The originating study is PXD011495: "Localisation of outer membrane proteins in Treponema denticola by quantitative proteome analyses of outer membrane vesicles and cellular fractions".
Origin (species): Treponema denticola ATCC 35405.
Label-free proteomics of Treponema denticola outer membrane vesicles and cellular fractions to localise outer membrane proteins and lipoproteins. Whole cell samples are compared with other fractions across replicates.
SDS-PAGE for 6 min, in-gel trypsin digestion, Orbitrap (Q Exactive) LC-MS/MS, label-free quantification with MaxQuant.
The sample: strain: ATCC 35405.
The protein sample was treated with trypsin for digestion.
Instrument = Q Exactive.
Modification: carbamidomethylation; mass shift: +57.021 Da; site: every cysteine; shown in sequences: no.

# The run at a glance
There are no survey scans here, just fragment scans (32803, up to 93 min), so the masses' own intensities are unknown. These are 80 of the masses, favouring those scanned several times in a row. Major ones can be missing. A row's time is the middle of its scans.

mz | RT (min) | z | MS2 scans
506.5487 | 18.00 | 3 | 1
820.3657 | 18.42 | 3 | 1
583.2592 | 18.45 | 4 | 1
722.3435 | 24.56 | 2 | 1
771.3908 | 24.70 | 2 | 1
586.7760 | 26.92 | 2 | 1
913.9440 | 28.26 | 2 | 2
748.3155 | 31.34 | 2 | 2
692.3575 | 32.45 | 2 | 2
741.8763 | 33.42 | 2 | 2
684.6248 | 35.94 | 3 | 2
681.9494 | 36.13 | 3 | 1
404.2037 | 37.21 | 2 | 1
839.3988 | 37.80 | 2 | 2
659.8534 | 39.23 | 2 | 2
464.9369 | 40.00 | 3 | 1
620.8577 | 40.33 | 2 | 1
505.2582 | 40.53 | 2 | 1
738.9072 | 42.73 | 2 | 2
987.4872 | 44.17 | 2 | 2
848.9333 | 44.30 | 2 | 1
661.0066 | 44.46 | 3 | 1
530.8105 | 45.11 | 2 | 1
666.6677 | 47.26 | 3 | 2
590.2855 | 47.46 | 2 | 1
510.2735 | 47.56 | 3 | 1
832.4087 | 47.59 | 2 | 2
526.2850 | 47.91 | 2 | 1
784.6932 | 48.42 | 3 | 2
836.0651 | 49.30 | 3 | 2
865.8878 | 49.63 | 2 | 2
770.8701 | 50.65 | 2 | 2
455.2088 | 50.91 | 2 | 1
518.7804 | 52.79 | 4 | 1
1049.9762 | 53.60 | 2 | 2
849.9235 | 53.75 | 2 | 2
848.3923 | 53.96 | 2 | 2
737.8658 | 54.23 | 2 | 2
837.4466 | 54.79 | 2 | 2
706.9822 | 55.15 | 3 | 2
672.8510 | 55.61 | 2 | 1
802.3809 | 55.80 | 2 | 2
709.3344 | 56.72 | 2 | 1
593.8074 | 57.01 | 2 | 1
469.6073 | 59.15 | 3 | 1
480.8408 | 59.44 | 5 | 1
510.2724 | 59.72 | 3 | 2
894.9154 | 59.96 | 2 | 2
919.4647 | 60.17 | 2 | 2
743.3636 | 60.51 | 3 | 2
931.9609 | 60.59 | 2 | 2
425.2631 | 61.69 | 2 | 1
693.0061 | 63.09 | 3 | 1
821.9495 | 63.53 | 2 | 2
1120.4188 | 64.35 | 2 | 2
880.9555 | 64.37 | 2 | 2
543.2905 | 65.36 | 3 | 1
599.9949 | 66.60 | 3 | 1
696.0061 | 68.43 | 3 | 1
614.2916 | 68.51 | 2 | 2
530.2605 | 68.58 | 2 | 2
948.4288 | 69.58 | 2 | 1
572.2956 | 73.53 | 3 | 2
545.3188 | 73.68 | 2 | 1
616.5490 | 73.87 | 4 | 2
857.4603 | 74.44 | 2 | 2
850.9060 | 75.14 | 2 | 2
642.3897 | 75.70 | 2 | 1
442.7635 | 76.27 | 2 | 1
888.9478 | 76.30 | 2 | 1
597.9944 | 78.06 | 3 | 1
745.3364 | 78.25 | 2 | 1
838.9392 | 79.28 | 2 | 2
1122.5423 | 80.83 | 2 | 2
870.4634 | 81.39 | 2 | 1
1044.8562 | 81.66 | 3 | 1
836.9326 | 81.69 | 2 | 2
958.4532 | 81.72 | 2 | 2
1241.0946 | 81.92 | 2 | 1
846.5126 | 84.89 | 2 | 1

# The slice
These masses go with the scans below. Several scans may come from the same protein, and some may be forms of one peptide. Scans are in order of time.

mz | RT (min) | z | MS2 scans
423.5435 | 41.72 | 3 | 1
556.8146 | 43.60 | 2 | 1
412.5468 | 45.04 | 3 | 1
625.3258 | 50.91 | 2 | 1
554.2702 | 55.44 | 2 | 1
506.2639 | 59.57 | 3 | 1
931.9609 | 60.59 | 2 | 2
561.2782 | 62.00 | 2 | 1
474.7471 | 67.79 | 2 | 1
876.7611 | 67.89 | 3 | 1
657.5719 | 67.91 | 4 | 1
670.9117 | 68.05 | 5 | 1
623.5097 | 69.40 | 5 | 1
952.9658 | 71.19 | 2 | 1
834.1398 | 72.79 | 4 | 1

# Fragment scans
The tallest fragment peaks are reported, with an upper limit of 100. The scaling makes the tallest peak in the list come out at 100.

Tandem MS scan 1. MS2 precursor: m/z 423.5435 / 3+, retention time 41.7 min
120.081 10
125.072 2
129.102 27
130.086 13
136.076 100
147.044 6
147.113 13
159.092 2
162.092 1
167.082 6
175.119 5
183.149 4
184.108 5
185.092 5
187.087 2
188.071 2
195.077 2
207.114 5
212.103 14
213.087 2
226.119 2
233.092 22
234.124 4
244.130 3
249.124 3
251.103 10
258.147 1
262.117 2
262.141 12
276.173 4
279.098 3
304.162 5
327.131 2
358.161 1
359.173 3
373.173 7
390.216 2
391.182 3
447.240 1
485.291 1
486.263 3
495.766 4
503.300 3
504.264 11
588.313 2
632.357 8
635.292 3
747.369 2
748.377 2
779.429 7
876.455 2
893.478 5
Likeliest peptide: YDPNFKLEDK (0.99)
Protein: Pyruvate ferredoxin/flavodoxin oxidoreductase family protein (TDE_0665, Q73PY0)
Fragment matches: [(120.081, "F immonium"), (129.102, "y1-H2O"), (130.086, "y1-NH3"), (136.076, "Y immonium"), (147.113, "y1"), (184.108, "int PN-CO"), (185.092, "int DP-CO"), (187.087, "y3-H2O^2"), (212.103, "int PN"), (213.087, "int DP"), (234.124, "int NF-CO"), (244.130, "y2-H2O"), (251.103, "a2"), (262.117, "int NF"), (262.141, "y2"), (276.173, "int FK"), (279.098, "b2"), (327.131, "int DPN"), (358.161, "int LED"), (359.173, "int PNF"), (373.173, "y3-H2O"), (390.216, "y6^2"), (391.182, "y3"), (447.240, "y7^2"), (486.263, "y4-H2O"), (495.766, "y8^2"), (503.300, "int NFKL"), (504.264, "y4"), (632.357, "y5"), (779.429, "y6"), (876.455, "y7-NH3"), (893.478, "y7")]

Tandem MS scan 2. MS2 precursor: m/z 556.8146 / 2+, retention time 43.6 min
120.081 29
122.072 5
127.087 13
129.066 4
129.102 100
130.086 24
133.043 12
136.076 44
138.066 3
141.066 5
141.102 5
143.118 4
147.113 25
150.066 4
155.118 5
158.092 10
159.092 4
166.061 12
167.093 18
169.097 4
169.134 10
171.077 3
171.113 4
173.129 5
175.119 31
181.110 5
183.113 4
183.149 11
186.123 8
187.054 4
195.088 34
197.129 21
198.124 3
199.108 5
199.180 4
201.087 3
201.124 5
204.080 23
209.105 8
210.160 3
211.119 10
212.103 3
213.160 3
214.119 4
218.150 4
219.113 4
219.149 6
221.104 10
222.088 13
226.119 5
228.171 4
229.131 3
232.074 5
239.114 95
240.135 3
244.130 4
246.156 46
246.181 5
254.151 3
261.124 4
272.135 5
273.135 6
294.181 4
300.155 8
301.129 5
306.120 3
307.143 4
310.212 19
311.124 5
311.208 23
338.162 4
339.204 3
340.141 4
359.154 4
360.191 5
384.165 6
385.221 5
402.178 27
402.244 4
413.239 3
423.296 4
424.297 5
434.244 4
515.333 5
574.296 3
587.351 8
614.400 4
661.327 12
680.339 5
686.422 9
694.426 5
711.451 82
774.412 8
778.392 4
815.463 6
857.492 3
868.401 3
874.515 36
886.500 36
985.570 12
Likeliest peptide: THYPVIIGGR (0.99)
Protein: Pyruvate ferredoxin/flavodoxin oxidoreductase family protein (TDE_0665, Q73PY0)
Fragment matches: [(136.076, "Y immonium"), (158.092, "y1-NH3"), (175.119, "y1"), (211.119, "a2"), (221.104, "b2-H2O"), (239.114, "b2"), (272.135, "y3-NH3"), (310.212, "int PVI"), (360.191, "int YPV"), (384.165, "b3-H2O"), (385.221, "y4-NH3"), (402.178, "b3"), (402.244, "y4"), (423.296, "int PVII"), (515.333, "y5"), (614.400, "y6"), (694.426, "y7-NH3"), (711.451, "y7"), (857.492, "y8-NH3"), (874.515, "y8")]

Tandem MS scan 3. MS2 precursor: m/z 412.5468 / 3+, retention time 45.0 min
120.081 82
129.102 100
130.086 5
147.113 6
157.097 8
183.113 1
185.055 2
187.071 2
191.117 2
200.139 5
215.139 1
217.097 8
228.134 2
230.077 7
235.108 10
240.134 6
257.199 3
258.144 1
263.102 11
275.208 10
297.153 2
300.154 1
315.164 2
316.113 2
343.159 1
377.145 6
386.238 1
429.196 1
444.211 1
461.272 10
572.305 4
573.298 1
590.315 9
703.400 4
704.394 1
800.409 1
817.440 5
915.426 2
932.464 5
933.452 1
Likeliest peptide: GVFDNLEGEKK (0.99)
Protein: Pyruvate ferredoxin/flavodoxin oxidoreductase family protein (TDE_0665, Q73PY0)
Fragment matches: [(120.081, "F immonium"), (129.102, "a2"), (130.086, "y1-NH3"), (147.113, "y1"), (157.097, "b2"), (187.071, "int EG"), (200.139, "int NL-CO"), (228.134, "int NL"), (230.077, "int DN"), (235.108, "int FD-CO"), (240.134, "int EK-H2O"), (257.199, "y2-H2O"), (258.144, "int EK"), (263.102, "int FD"), (275.208, "y2"), (297.153, "int GEK-H2O"), (300.154, "int LEG"), (315.164, "int GEK"), (316.113, "int EGE"), (343.159, "int DNL"), (377.145, "int FDN"), (386.238, "y3-H2O"), (429.196, "int LEGE"), (444.211, "int EGEK"), (461.272, "y4"), (572.305, "y5-H2O"), (590.315, "y5"), (703.400, "y6"), (800.409, "y7-NH3"), (817.440, "y7"), (932.464, "y8")]

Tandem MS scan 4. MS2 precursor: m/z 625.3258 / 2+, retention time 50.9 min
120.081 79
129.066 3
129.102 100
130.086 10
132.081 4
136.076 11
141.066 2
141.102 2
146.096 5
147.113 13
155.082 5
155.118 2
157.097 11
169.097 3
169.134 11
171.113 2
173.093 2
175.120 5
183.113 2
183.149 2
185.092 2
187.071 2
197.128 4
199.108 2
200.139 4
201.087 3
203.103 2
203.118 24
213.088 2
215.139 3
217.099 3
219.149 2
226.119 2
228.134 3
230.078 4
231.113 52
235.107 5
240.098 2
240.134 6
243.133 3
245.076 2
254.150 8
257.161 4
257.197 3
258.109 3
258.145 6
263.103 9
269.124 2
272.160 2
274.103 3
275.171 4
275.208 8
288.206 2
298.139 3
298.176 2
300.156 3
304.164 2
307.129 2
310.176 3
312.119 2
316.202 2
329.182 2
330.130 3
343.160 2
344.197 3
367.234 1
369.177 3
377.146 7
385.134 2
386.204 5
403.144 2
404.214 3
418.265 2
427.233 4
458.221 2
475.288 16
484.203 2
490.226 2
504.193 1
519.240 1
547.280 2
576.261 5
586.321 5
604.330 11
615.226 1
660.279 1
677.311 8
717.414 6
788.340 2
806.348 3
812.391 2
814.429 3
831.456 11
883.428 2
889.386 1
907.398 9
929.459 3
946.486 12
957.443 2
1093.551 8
Relative to scan 3, this peptide measures about 14.02 Da heavier. Shared peaks include that scan's b2, y1 and y2. Moved by the same mass: scan 3's y4 to 475.288, y5 to 604.330, y6 to 717.414, y7 to 831.456, y8 to 946.486.
Likeliest peptide: GVFDNLEGE(+14.02)KK (0.90)
Protein: Pyruvate ferredoxin/flavodoxin oxidoreductase family protein (TDE_0665, Q73PY0)
Fragment matches: [(120.081, "F immonium"), (129.102, "a2"), (130.086, "y1-NH3"), (147.113, "y1"), (157.097, "b2"), (173.093, "int GE(+14.02)-CO"), (187.071, "int EG"), (200.139, "int NL-CO"), (201.087, "int GE(+14.02)"), (215.139, "int LE-CO"), (228.134, "int NL"), (230.078, "int DN"), (235.107, "int FD-CO"), (243.133, "int LE"), (254.150, "int E(+14.02)K-H2O"), (257.197, "y2-H2O"), (263.103, "int FD"), (272.160, "int E(+14.02)K"), (275.208, "y2"), (300.156, "int LEG"), (304.164, "b3"), (312.119, "int EGE(+14.02)-H2O"), (329.182, "int GE(+14.02)K"), (330.130, "int EGE(+14.02)"), (343.160, "int DNL"), (377.146, "int FDN"), (418.265, "y3"), (458.221, "int EGE(+14.02)K"), (475.288, "y4"), (490.226, "int FDNL"), (547.280, "y9^2"), (586.321, "y5-H2O"), (604.330, "y5"), (717.414, "y6"), (814.429, "y7-NH3"), (831.456, "y7"), (929.459, "y8-NH3"), (946.486, "y8"), (1093.551, "y9")]

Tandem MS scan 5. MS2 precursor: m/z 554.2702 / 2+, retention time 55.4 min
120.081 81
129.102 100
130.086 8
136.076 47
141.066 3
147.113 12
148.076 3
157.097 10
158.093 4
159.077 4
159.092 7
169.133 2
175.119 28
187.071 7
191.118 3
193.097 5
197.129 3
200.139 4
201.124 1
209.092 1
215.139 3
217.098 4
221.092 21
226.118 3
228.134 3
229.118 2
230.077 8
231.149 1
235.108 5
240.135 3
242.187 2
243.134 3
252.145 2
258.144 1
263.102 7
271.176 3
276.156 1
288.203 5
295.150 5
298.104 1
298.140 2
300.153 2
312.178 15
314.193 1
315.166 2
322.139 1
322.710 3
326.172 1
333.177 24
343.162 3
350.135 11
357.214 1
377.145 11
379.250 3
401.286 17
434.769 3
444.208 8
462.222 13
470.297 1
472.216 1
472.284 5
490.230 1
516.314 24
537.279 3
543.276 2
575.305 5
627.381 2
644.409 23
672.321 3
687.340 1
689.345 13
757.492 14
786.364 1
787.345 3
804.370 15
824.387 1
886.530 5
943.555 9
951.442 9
Compared with scan 3, this peptide measures about 128.09 Da lighter. Recurring here: scan 3's b2 and y1. Shifted by that mass: scan 3's y4 to 333.177 (y3 here), y5 to 462.222 (y4 here), y6 to 575.305 (y5 here), y7 to 689.345 (y6 here), y8 to 804.370 (y7 here).
Likeliest peptide: GVFDNLEGEK (0.99)
Protein: Pyruvate ferredoxin/flavodoxin oxidoreductase family protein (TDE_0665, Q73PY0)
Fragment matches: [(120.081, "F immonium"), (129.102, "a2"), (130.086, "y1-NH3"), (147.113, "y1"), (157.097, "b2"), (159.077, "int EG-CO"), (187.071, "int EG"), (200.139, "int NL-CO"), (215.139, "int LE-CO"), (228.134, "int NL"), (230.077, "int DN"), (235.108, "int FD-CO"), (243.134, "int LE"), (258.144, "y2-H2O"), (263.102, "int FD"), (276.156, "y2"), (300.153, "int LEG"), (315.166, "y3-H2O"), (333.177, "y3"), (343.162, "int DNL"), (377.145, "int FDN"), (444.208, "y4-H2O"), (462.222, "y4"), (490.230, "int FDNL"), (575.305, "y5"), (672.321, "y6-NH3"), (689.345, "y6"), (786.364, "y7-H2O"), (787.345, "y7-NH3"), (804.370, "y7"), (951.442, "y8")]
Further peaks fit a co-eluting peptide: YGELKDILR [z=2] - y1 175.119, b2 221.092, y2 288.203, b3 350.135, y3 401.286, y4 516.314, y5 644.409, y6 757.492, y8 943.555

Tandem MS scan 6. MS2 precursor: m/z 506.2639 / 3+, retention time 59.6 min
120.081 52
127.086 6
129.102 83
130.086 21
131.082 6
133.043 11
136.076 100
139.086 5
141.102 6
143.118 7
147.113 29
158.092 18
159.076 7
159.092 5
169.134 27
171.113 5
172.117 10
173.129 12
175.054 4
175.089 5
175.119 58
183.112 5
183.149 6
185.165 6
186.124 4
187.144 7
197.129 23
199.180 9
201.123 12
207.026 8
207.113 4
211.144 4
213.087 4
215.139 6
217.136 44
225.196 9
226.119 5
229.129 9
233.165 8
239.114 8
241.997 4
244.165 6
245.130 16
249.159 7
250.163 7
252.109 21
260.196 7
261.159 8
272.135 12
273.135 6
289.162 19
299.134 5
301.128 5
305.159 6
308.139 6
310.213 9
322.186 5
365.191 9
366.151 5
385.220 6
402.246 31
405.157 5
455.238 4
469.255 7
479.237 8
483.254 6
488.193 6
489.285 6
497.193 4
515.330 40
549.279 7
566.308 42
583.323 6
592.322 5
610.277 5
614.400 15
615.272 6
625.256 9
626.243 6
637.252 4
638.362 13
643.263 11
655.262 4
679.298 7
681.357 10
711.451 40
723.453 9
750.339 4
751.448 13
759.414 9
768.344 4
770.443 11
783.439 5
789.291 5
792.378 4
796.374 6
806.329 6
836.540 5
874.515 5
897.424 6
Compared with scan 2, this peptide measures about 404.16 Da heavier. Shared peaks include scan 2's y1, y4, y5, y6, y7 and y8. Shifted by that mass: scan 2's b2 to 643.263 (b5 here), b3 to 806.329 (b6 here).
Likeliest peptide: CPFTHYPVIIGGR (0.99)
Protein: Pyruvate ferredoxin/flavodoxin oxidoreductase family protein (TDE_0665, Q73PY0)
Fragment matches: [(120.081, "F immonium"), (133.043, "a1"), (136.076, "Y immonium"), (158.092, "y1-NH3"), (175.119, "y1"), (272.135, "y3-NH3"), (289.162, "y3"), (310.213, "int PVI"), (385.220, "y4-NH3"), (402.246, "y4"), (405.157, "b3"), (488.193, "b4-H2O"), (515.330, "y5"), (614.400, "y6"), (615.272, "a5"), (625.256, "b5-H2O"), (643.263, "b5"), (711.451, "y7"), (806.329, "b6"), (874.515, "y8")]

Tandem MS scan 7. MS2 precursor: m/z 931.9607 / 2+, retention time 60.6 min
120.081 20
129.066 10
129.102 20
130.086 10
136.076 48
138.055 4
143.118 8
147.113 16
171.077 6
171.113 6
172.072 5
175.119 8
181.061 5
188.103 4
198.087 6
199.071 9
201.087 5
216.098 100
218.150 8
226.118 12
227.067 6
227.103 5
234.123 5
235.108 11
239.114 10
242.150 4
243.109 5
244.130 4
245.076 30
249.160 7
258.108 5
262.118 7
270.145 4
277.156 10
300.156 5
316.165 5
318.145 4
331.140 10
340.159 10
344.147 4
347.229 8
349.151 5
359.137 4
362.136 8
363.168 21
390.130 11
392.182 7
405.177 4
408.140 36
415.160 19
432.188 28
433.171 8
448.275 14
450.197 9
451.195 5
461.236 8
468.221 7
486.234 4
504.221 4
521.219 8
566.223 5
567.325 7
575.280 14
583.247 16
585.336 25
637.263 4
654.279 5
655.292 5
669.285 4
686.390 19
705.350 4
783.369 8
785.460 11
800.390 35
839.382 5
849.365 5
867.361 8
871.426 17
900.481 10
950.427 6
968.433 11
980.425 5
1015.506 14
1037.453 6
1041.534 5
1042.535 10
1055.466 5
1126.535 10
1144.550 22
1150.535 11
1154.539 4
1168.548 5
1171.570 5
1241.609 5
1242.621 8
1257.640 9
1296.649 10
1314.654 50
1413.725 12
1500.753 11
Likeliest peptide: TNFSVGIEDDVTHTSIK (0.99)
Protein: Pyruvate ferredoxin/flavodoxin oxidoreductase family protein (TDE_0665, Q73PY0)
Fragment matches: [(120.081, "F immonium"), (129.102, "y1-H2O"), (130.086, "y1-NH3"), (143.118, "int GI-CO"), (147.113, "y1"), (171.113, "int GI"), (188.103, "a2"), (198.087, "b2-H2O"), (199.071, "b2-NH3"), (216.098, "b2"), (226.118, "int SVG-H2O"), (227.067, "int ED-H2O"), (234.123, "int NF-CO"), (235.108, "int FS"), (239.114, "int TH"), (244.130, "int SVG"), (245.076, "int ED"), (262.118, "int NF"), (300.156, "int GIE"), (331.140, "int NFS-H2O"), (340.159, "int THT"), (347.229, "y3"), (349.151, "int NFS"), (363.168, "b3"), (432.188, "b4-H2O"), (433.171, "b4-NH3"), (448.275, "y4"), (450.197, "b4"), (567.325, "y5-H2O"), (585.336, "y5"), (686.390, "y6"), (900.481, "y8"), (1015.506, "y9"), (1126.535, "y10-H2O"), (1144.550, "y10"), (1257.640, "y11"), (1296.649, "y12-H2O"), (1314.654, "y12"), (1413.725, "y13"), (1500.753, "y14")]

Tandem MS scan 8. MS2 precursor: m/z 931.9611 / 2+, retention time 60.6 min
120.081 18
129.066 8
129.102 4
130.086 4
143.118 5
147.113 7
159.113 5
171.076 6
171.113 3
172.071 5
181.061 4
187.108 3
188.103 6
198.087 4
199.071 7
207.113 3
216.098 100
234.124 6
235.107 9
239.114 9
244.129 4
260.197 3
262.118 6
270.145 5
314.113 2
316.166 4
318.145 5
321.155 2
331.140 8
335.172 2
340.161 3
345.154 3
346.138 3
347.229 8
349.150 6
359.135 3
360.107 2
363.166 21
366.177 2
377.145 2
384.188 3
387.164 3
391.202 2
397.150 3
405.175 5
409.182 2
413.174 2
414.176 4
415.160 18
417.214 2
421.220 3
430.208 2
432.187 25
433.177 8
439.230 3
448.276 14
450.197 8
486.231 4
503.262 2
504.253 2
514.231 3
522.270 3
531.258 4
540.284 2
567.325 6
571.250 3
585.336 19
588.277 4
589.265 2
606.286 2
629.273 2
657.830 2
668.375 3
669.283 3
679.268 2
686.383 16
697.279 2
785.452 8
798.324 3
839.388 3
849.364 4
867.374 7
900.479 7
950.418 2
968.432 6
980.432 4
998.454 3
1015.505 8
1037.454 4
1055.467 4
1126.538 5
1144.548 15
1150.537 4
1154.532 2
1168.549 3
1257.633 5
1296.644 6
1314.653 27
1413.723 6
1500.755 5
Same precursor as scan 7 and at about the same time. The peaks in common include that scan's y6, y8, y9, y10, y11, y12, y13 and y14.
Likeliest peptide: TNFSVGIEDDVTHTSIK (0.99)
Protein: Pyruvate ferredoxin/flavodoxin oxidoreductase family protein (TDE_0665, Q73PY0)
Fragment matches: [(120.081, "F immonium"), (129.102, "y1-H2O"), (130.086, "y1-NH3"), (143.118, "int GI-CO"), (147.113, "y1"), (159.113, "int SV-CO"), (171.113, "int GI"), (187.108, "int SV"), (188.103, "a2"), (198.087, "b2-H2O"), (199.071, "b2-NH3"), (207.113, "int FS-CO"), (216.098, "b2"), (234.124, "int NF-CO"), (235.107, "int FS"), (239.114, "int TH"), (244.129, "int SVG"), (260.197, "y2"), (262.118, "int NF"), (331.140, "int NFS-H2O"), (335.172, "a3"), (340.161, "int THT"), (345.154, "b3-H2O"), (346.138, "b3-NH3"), (347.229, "y3"), (349.150, "int NFS"), (363.166, "b3"), (432.187, "b4-H2O"), (439.230, "int VTHT"), (448.276, "y4"), (450.197, "b4"), (531.258, "b5-H2O"), (567.325, "y5-H2O"), (585.336, "y5"), (588.277, "b6-H2O"), (589.265, "b6-NH3"), (606.286, "b6"), (657.830, "y12^2"), (668.375, "y6-H2O"), (686.383, "y6"), (785.452, "y7"), (900.479, "y8"), (1015.505, "y9"), (1126.538, "y10-H2O"), (1144.548, "y10"), (1257.633, "y11"), (1296.644, "y12-H2O"), (1314.653, "y12"), (1413.723, "y13"), (1500.755, "y14")]

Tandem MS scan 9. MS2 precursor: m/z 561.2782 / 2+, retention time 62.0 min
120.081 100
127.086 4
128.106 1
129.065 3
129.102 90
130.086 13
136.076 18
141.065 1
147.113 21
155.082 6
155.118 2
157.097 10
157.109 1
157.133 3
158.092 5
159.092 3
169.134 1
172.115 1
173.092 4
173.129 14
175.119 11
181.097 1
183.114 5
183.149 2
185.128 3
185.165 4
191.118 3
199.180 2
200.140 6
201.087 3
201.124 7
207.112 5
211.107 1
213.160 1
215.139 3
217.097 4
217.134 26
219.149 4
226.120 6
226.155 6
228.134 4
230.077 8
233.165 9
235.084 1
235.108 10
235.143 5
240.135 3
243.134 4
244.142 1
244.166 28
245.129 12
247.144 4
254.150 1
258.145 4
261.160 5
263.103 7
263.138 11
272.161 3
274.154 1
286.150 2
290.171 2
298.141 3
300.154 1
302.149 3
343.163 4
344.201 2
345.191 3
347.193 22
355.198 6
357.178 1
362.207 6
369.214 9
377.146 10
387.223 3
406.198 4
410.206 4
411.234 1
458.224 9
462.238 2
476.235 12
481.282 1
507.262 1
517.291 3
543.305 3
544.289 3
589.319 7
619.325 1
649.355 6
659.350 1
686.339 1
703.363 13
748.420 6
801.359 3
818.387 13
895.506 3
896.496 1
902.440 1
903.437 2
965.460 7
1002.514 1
Relative to scan 5, the neutral mass is about 14.02 Da heavier. The peaks in common include that scan's b2 and y1. Shifted by that mass: scan 5's y2 to 290.171, y3 to 347.193, y4 to 476.235, y5 to 589.319, y6 to 703.363.
Likeliest peptide: GVFDNLEGE(+14.02)K (0.90)
Protein: Pyruvate ferredoxin/flavodoxin oxidoreductase family protein (TDE_0665, Q73PY0)
Fragment matches: [(120.081, "F immonium"), (129.102, "a2"), (130.086, "y1-NH3"), (147.113, "y1"), (157.097, "b2"), (173.092, "int GE(+14.02)-CO"), (200.140, "int NL-CO"), (201.087, "int GE(+14.02)"), (215.139, "int LE-CO"), (219.149, "int VF-CO"), (228.134, "int NL"), (230.077, "int DN"), (235.108, "int FD-CO"), (243.134, "int LE"), (247.144, "int VF"), (263.103, "int FD"), (272.161, "y2-H2O"), (290.171, "y2"), (300.154, "int LEG"), (343.163, "int DNL"), (347.193, "y3"), (357.178, "int NLE"), (377.146, "int FDN"), (458.224, "y4-H2O"), (476.235, "y4"), (589.319, "y5"), (686.339, "y6-NH3"), (703.363, "y6"), (801.359, "y7-NH3"), (818.387, "y7"), (965.460, "y8")]

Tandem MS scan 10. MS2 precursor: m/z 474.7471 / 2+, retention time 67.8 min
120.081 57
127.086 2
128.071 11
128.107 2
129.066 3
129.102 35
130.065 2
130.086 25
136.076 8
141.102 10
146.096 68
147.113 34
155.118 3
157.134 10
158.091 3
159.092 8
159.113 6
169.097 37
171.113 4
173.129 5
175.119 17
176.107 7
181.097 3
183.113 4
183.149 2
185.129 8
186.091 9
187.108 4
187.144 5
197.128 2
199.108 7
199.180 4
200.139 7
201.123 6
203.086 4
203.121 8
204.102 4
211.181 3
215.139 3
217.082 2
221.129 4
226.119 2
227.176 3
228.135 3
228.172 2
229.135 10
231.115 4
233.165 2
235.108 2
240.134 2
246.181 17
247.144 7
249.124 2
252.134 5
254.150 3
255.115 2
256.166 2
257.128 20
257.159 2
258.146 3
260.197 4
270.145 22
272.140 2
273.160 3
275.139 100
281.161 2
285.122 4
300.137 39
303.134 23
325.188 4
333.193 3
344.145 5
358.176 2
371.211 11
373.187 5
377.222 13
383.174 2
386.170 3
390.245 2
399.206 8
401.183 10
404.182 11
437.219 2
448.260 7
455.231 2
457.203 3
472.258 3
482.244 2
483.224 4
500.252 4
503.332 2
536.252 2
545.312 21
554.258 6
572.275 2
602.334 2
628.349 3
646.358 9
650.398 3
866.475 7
Likeliest peptide: (+26.02)-EFTPAMVK (0.80)
Protein: Pyruvate ferredoxin/flavodoxin oxidoreductase family protein (TDE_0665, Q73PY0), if the peptide is right
Fragment matches: [(120.081, "F immonium"), (128.071, "a1"), (129.102, "y1-H2O"), (130.086, "y1-NH3"), (147.113, "y1"), (228.172, "y2-H2O"), (246.181, "y2"), (252.134, "int TPA-H2O"), (270.145, "int TPA"), (273.160, "y5^2"), (275.139, "a2"), (285.122, "b2-H2O"), (300.137, "int PAM"), (303.134, "b2"), (377.222, "y3"), (386.170, "b3-H2O"), (399.206, "int PAMV"), (401.183, "int TPAM"), (404.182, "b3"), (448.260, "y4"), (483.224, "b4-H2O"), (545.312, "y5"), (554.258, "b5-H2O"), (572.275, "b5"), (628.349, "y6-H2O"), (646.358, "y6")]

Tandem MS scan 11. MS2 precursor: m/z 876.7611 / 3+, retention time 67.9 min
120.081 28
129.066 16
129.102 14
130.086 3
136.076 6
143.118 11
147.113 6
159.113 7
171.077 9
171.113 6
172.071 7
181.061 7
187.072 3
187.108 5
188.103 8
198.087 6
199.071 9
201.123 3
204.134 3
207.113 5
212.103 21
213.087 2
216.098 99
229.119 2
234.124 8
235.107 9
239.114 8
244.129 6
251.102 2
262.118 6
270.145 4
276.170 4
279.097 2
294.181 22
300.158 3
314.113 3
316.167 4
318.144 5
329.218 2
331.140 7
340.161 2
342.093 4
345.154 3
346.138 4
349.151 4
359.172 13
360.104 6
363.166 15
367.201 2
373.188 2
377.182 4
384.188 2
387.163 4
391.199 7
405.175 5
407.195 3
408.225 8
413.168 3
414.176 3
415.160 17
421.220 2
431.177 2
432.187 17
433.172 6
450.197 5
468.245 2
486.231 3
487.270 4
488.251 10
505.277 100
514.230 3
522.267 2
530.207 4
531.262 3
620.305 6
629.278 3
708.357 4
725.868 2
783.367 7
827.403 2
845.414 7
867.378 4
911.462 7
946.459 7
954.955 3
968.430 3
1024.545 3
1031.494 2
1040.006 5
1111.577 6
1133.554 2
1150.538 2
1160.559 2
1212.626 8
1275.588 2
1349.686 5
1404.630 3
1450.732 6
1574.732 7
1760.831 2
Likeliest peptide: TNFSVGIEDDVTHTSIKYDPNFK as its M+1 isotope (0.99)
Protein: Pyruvate ferredoxin/flavodoxin oxidoreductase family protein (TDE_0665, Q73PY0)
Fragment matches: [(120.081, "F immonium"), (129.102, "y1-H2O"), (130.086, "y1-NH3"), (136.076, "Y immonium"), (143.118, "int GI-CO"), (147.113, "y1"), (159.113, "int SV-CO"), (171.113, "int GI"), (187.108, "int SV"), (188.103, "a2"), (198.087, "b2-H2O"), (199.071, "b2-NH3"), (201.123, "int VT"), (207.113, "int FS-CO"), (212.103, "int PN"), (213.087, "int DP"), (216.098, "b2"), (234.124, "int NF-CO"), (235.107, "int FS"), (239.114, "int TH"), (244.129, "int SVG"), (251.102, "int YD-CO"), (262.118, "int NF"), (276.170, "y2-H2O"), (279.097, "int YD"), (294.181, "y2"), (329.218, "int SIK"), (331.140, "int NFS-H2O"), (340.161, "int THT"), (342.093, "int EDD-H2O"), (345.154, "b3-H2O"), (346.138, "b3-NH3"), (349.151, "int NFS"), (359.172, "int PNF"), (360.104, "int EDD"), (363.166, "b3"), (391.199, "y3-NH3"), (407.195, "int KYD"), (408.225, "y3"), (431.177, "int DDVT"), (432.187, "b4-H2O"), (433.172, "b4-NH3"), (450.197, "b4"), (487.270, "y4-H2O"), (488.251, "y4-NH3"), (505.277, "y4"), (531.262, "b5-H2O"), (620.305, "y5"), (725.868, "y12^2"), (783.367, "y6"), (911.462, "y7"), (954.955, "y16^2"), (1024.545, "y8"), (1031.494, "y18-NH3^2"), (1040.006, "y18^2"), (1111.577, "y9"), (1212.626, "y10"), (1349.686, "y11"), (1450.732, "y12")]

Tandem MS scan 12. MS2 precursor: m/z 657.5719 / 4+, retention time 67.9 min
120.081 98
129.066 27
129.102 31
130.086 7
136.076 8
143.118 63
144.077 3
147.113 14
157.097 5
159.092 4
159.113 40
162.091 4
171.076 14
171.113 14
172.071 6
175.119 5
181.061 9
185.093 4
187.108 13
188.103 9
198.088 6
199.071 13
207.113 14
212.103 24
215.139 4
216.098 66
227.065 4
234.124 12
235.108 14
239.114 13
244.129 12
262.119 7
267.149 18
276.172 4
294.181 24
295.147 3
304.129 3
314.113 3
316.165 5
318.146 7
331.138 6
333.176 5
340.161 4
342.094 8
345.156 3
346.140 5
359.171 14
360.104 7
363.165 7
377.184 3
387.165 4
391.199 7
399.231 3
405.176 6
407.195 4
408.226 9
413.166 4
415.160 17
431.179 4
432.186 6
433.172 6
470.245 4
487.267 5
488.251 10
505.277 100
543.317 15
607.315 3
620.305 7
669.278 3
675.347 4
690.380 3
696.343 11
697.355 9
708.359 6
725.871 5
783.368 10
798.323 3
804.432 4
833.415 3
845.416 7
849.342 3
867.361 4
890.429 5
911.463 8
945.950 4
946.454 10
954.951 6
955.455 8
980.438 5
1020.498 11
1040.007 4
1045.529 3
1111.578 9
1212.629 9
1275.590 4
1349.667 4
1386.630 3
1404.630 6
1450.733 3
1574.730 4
Against scan 8, this peptide measures about 764.35 Da heavier. Recurring here: scan 8's b2, b3 and y1. Moved by the same mass, divided by the ion's charge: scan 8's y3 to 1111.578 (y9 here), y4 to 1212.629 (y10 here), y6 to 1450.733 (y12 here), y12^2 to 1040.007 (y18^2 here).
Likeliest peptide: TNFSVGIEDDVTHTSIKYDPNFK (0.99)
Protein: Pyruvate ferredoxin/flavodoxin oxidoreductase family protein (TDE_0665, Q73PY0)
Fragment matches: [(120.081, "F immonium"), (129.102, "y1-H2O"), (130.086, "y1-NH3"), (136.076, "Y immonium"), (143.118, "int GI-CO"), (147.113, "y1"), (157.097, "int VG"), (159.113, "int SV-CO"), (171.113, "int GI"), (187.108, "int SV"), (188.103, "a2"), (198.088, "b2-H2O"), (199.071, "b2-NH3"), (207.113, "int FS-CO"), (212.103, "int PN"), (216.098, "b2"), (234.124, "int NF-CO"), (235.108, "int FS"), (239.114, "int TH"), (244.129, "int SVG"), (262.119, "int NF"), (276.172, "y2-H2O"), (294.181, "y2"), (340.161, "int THT"), (342.094, "int EDD-H2O"), (345.156, "b3-H2O"), (346.140, "b3-NH3"), (359.171, "int PNF"), (360.104, "int EDD"), (363.165, "b3"), (391.199, "y3-NH3"), (407.195, "int KYD"), (408.226, "y3"), (431.179, "int DDVT"), (432.186, "b4-H2O"), (433.172, "b4-NH3"), (487.267, "y4-H2O"), (488.251, "y4-NH3"), (505.277, "y4"), (620.305, "y5"), (675.347, "y11^2"), (725.871, "y12^2"), (783.368, "y6"), (890.429, "y15^2"), (911.463, "y7"), (945.950, "y16-H2O^2"), (954.951, "y16^2"), (955.455, "y16^2+i"), (1040.007, "y18^2"), (1111.578, "y9"), (1212.629, "y10"), (1450.733, "y12")]

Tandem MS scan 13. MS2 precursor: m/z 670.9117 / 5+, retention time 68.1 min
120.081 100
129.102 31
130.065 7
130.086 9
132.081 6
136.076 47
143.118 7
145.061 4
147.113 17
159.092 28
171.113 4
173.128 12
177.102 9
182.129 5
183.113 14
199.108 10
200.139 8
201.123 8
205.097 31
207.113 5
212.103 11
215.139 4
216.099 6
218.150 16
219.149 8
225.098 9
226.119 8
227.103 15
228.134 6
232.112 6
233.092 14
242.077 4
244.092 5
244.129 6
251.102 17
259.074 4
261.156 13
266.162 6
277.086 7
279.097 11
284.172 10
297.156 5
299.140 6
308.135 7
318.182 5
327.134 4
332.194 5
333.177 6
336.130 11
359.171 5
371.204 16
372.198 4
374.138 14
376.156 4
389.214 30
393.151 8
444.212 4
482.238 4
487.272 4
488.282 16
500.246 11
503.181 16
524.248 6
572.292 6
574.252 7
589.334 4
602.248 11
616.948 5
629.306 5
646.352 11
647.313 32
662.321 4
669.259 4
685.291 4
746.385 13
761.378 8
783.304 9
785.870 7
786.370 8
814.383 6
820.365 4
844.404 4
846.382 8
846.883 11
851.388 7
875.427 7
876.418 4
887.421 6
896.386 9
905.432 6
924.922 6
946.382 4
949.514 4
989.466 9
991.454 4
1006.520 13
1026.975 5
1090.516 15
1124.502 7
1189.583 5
Likeliest peptide: YDPNFKLEDKDM(+15.99)HQAMFFGLGSDGTVGANK as its M+2 isotope (0.70) or YDPNFKLEDKDMHQAM(+15.99)FFGLGSDGTVGANK as its M+2 isotope (0.10)
Protein: Pyruvate ferredoxin/flavodoxin oxidoreductase family protein (TDE_0665, Q73PY0)
Fragment matches for the leading candidate: [(120.081, "F immonium"), (129.102, "y1-H2O"), (130.086, "y1-NH3"), (136.076, "Y immonium"), (147.113, "y1"), (228.134, "int GLG"), (244.129, "y2-NH3"), (251.102, "a2"), (261.156, "y2"), (279.097, "b2"), (318.182, "int FGL"), (332.194, "y3"), (359.171, "int PNF"), (371.204, "y4-H2O"), (389.214, "y4"), (444.212, "y10-H2O^2"), (488.282, "y5"), (589.334, "y6"), (616.948, "b15^3"), (646.352, "y7"), (761.378, "y8"), (887.421, "y10-H2O"), (905.432, "y10"), (924.922, "b15^2"), (989.466, "b8-H2O")]

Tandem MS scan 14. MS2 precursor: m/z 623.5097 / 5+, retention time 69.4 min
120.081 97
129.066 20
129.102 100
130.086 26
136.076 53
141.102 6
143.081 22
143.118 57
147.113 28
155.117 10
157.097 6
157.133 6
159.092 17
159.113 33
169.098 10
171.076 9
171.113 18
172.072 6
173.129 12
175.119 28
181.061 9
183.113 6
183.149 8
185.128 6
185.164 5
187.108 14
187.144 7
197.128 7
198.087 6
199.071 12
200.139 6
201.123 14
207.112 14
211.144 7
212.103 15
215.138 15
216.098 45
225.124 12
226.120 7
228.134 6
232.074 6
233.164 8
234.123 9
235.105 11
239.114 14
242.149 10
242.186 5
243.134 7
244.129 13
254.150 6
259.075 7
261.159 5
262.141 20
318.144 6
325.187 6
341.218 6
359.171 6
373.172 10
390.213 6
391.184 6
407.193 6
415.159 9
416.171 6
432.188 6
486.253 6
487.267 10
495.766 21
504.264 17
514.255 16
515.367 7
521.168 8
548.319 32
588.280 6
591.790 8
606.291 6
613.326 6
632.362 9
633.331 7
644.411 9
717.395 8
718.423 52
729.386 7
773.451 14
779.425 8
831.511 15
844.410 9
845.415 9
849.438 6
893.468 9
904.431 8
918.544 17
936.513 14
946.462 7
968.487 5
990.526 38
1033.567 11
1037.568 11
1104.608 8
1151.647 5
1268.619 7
Likeliest peptide: TNFSVGIEDDVTHTSIKYDPNFKLEDK as its M+1 isotope (0.99)
Protein: Pyruvate ferredoxin/flavodoxin oxidoreductase family protein (TDE_0665, Q73PY0)
Fragment matches: [(120.081, "F immonium"), (129.102, "y1-H2O"), (130.086, "y1-NH3"), (136.076, "Y immonium"), (147.113, "y1"), (198.087, "b2-H2O"), (199.071, "b2-NH3"), (216.098, "b2"), (244.129, "y2-H2O"), (262.141, "y2"), (359.171, "int PNF"), (373.172, "y3-H2O"), (390.213, "y6^2"), (391.184, "y3"), (407.193, "int KYD"), (432.188, "b4-H2O"), (486.253, "y4-H2O"), (487.267, "int PNFK"), (495.766, "y8^2"), (504.264, "y4"), (588.280, "b6-H2O"), (606.291, "b6"), (632.362, "y5"), (779.425, "y6"), (849.438, "y14^2"), (893.468, "y7"), (968.487, "y16^2"), (990.526, "y8"), (1268.619, "y10")]

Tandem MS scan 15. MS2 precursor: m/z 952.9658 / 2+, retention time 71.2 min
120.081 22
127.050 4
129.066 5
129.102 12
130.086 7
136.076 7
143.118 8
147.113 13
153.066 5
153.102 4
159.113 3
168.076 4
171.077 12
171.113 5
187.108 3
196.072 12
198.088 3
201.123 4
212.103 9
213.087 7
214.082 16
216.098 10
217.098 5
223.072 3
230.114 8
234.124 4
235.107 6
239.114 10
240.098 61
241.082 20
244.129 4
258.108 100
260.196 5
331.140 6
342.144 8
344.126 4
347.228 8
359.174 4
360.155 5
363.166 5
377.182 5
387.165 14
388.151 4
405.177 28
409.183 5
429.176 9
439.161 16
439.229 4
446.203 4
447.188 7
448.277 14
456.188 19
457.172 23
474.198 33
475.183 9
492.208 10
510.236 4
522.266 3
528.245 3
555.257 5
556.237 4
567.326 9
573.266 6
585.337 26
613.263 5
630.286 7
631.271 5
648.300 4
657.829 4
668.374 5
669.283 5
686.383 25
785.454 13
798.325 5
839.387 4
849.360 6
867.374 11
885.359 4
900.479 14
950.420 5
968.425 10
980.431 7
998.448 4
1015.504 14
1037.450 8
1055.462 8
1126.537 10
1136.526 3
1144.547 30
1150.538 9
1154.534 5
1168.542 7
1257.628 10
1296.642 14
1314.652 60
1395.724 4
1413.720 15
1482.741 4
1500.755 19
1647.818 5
Against scan 8, this peptide measures about 42.01 Da heavier. Shared peaks include scan 8's y8, y9, y10, y11, y12, y12^2, y13 and y14. Shifted by that mass: scan 8's b2 to 258.108, b3 to 405.177, b4 to 492.208, b6 to 648.300.
Likeliest peptide: (+42.01)-TNFSVGIEDDVTHTSIK (0.80)
Protein: Pyruvate ferredoxin/flavodoxin oxidoreductase family protein (TDE_0665, Q73PY0), if the peptide is right
Fragment matches: [(120.081, "F immonium"), (129.102, "y1-H2O"), (130.086, "y1-NH3"), (143.118, "int GI-CO"), (147.113, "y1"), (159.113, "int SV-CO"), (171.113, "int GI"), (187.108, "int SV"), (201.123, "int VT"), (217.098, "int FS-H2O"), (230.114, "a2"), (235.107, "int FS"), (239.114, "int TH"), (240.098, "b2-H2O"), (241.082, "b2-NH3"), (244.129, "int SVG"), (258.108, "b2"), (260.196, "y2"), (347.228, "y3"), (377.182, "a3"), (387.165, "b3-H2O"), (388.151, "b3-NH3"), (405.177, "b3"), (439.229, "int VTHT"), (448.277, "y4"), (474.198, "b4-H2O"), (475.183, "b4-NH3"), (492.208, "b4"), (567.326, "y5-H2O"), (573.266, "b5-H2O"), (585.337, "y5"), (630.286, "b6-H2O"), (631.271, "b6-NH3"), (648.300, "b6"), (657.829, "y12^2"), (668.374, "y6-H2O"), (686.383, "y6"), (785.454, "y7"), (900.479, "y8"), (1015.504, "y9"), (1126.537, "y10-H2O"), (1144.547, "y10"), (1257.628, "y11"), (1296.642, "y12-H2O"), (1314.652, "y12"), (1413.720, "y13"), (1482.741, "y14-H2O"), (1500.755, "y14"), (1647.818, "y15")]

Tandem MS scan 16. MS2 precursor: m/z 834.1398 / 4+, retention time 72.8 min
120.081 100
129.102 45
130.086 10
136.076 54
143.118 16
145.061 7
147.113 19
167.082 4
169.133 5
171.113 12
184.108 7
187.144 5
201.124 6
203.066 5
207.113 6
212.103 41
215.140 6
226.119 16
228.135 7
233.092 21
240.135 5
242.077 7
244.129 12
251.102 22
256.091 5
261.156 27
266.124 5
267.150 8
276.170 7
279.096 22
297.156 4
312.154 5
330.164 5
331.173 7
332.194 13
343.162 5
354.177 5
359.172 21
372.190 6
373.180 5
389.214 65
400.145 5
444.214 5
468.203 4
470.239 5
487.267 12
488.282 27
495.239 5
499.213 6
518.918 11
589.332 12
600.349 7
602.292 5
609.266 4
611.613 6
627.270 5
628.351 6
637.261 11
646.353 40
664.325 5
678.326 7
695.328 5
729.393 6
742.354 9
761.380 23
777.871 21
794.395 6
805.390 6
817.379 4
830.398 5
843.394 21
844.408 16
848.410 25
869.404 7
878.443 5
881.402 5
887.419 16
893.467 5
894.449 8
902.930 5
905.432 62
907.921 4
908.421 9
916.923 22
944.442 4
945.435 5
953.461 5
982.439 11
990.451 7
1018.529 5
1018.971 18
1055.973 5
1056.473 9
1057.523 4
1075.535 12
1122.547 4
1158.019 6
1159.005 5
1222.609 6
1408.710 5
Likeliest peptide: YDPNFKLEDKDMHQAMFFGLGSDGTVGANK as its M+1 isotope (0.99)
Protein: Pyruvate ferredoxin/flavodoxin oxidoreductase family protein (TDE_0665, Q73PY0)
Fragment matches: [(120.081, "F immonium"), (129.102, "y1-H2O"), (130.086, "y1-NH3"), (136.076, "Y immonium"), (143.118, "int GL-CO"), (145.061, "int GS"), (147.113, "y1"), (171.113, "int GL"), (184.108, "int PN-CO"), (201.124, "int TV"), (203.066, "int SD"), (212.103, "int PN"), (228.135, "int GLG"), (244.129, "y2-NH3"), (251.102, "a2"), (261.156, "y2"), (266.124, "int HQ"), (276.170, "int FK"), (279.096, "b2"), (332.194, "y3"), (359.172, "int PNF"), (372.190, "y4-NH3"), (389.214, "y4"), (444.214, "y10-H2O^2"), (468.203, "int MHQA"), (487.267, "int PNFK"), (488.282, "y5"), (495.239, "b8-H2O^2"), (589.332, "y6"), (600.349, "int PNFKL"), (609.266, "a5"), (611.613, "b15^3"), (628.351, "y7-H2O"), (637.261, "b5"), (646.353, "y7"), (729.393, "int PNFKLE"), (742.354, "y15-NH3^2"), (761.380, "y8"), (777.871, "y16-NH3^2"), (817.379, "b13^2"), (830.398, "y9-H2O"), (848.410, "y9"), (878.443, "b7"), (881.402, "b14^2"), (887.419, "y10-H2O"), (905.432, "y10"), (907.921, "b15-H2O^2"), (908.421, "b15-H2O^2+i"), (916.923, "b15^2"), (982.439, "b16^2"), (990.451, "b8-NH3"), (1018.529, "y11"), (1055.973, "b17^2"), (1056.473, "b17^2+i"), (1057.523, "y12-H2O"), (1075.535, "y12"), (1158.019, "b19^2"), (1222.609, "y13")]

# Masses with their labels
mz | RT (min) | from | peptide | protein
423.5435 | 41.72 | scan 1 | YDPNFKLEDK | Pyruvate ferredoxin/flavodoxin oxidoreductase family protein (Q73PY0)
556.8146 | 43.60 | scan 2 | THYPVIIGGR | Pyruvate ferredoxin/flavodoxin oxidoreductase family protein (Q73PY0)
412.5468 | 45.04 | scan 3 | GVFDNLEGEKK | Pyruvate ferredoxin/flavodoxin oxidoreductase family protein (Q73PY0)
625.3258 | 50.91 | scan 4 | GVFDNLEGE(+14.02)KK | Pyruvate ferredoxin/flavodoxin oxidoreductase family protein (Q73PY0)
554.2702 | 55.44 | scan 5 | GVFDNLEGEK | Pyruvate ferredoxin/flavodoxin oxidoreductase family protein (Q73PY0)
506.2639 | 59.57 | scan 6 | CPFTHYPVIIGGR | Pyruvate ferredoxin/flavodoxin oxidoreductase family protein (Q73PY0)
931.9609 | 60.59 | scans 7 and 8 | TNFSVGIEDDVTHTSIK | Pyruvate ferredoxin/flavodoxin oxidoreductase family protein (Q73PY0)
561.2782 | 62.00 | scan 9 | GVFDNLEGE(+14.02)K | Pyruvate ferredoxin/flavodoxin oxidoreductase family protein (Q73PY0)
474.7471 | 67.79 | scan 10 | (+26.02)-EFTPAMVK (uncertain) | Pyruvate ferredoxin/flavodoxin oxidoreductase family protein (Q73PY0), if the peptide is right
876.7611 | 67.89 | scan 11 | TNFSVGIEDDVTHTSIKYDPNFK as its M+1 isotope | Pyruvate ferredoxin/flavodoxin oxidoreductase family protein (Q73PY0)
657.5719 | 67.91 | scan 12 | TNFSVGIEDDVTHTSIKYDPNFK | Pyruvate ferredoxin/flavodoxin oxidoreductase family protein (Q73PY0)
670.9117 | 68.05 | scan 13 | YDPNFKLEDKDM(+15.99)HQAMFFGLGSDGTVGANK as its M+2 isotope (site uncertain) | Pyruvate ferredoxin/flavodoxin oxidoreductase family protein (Q73PY0)
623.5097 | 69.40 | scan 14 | TNFSVGIEDDVTHTSIKYDPNFKLEDK as its M+1 isotope | Pyruvate ferredoxin/flavodoxin oxidoreductase family protein (Q73PY0)
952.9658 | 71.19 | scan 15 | (+42.01)-TNFSVGIEDDVTHTSIK (uncertain) | Pyruvate ferredoxin/flavodoxin oxidoreductase family protein (Q73PY0), if the peptide is right
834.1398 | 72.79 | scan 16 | YDPNFKLEDKDMHQAMFFGLGSDGTVGANK as its M+1 isotope | Pyruvate ferredoxin/flavodoxin oxidoreductase family protein (Q73PY0)

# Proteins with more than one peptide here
- Scans 1, 2, 3, 4, 5, 6, 7, 8, 9, 11, 12, 13, 14 and 16: 9 peptides of Pyruvate ferredoxin/flavodoxin oxidoreductase family protein (TDE_0665, Q73PY0). These scans cover residues 359-371 and 386-443 of its 1186 residues. Scans 10 and 15 may belong here too.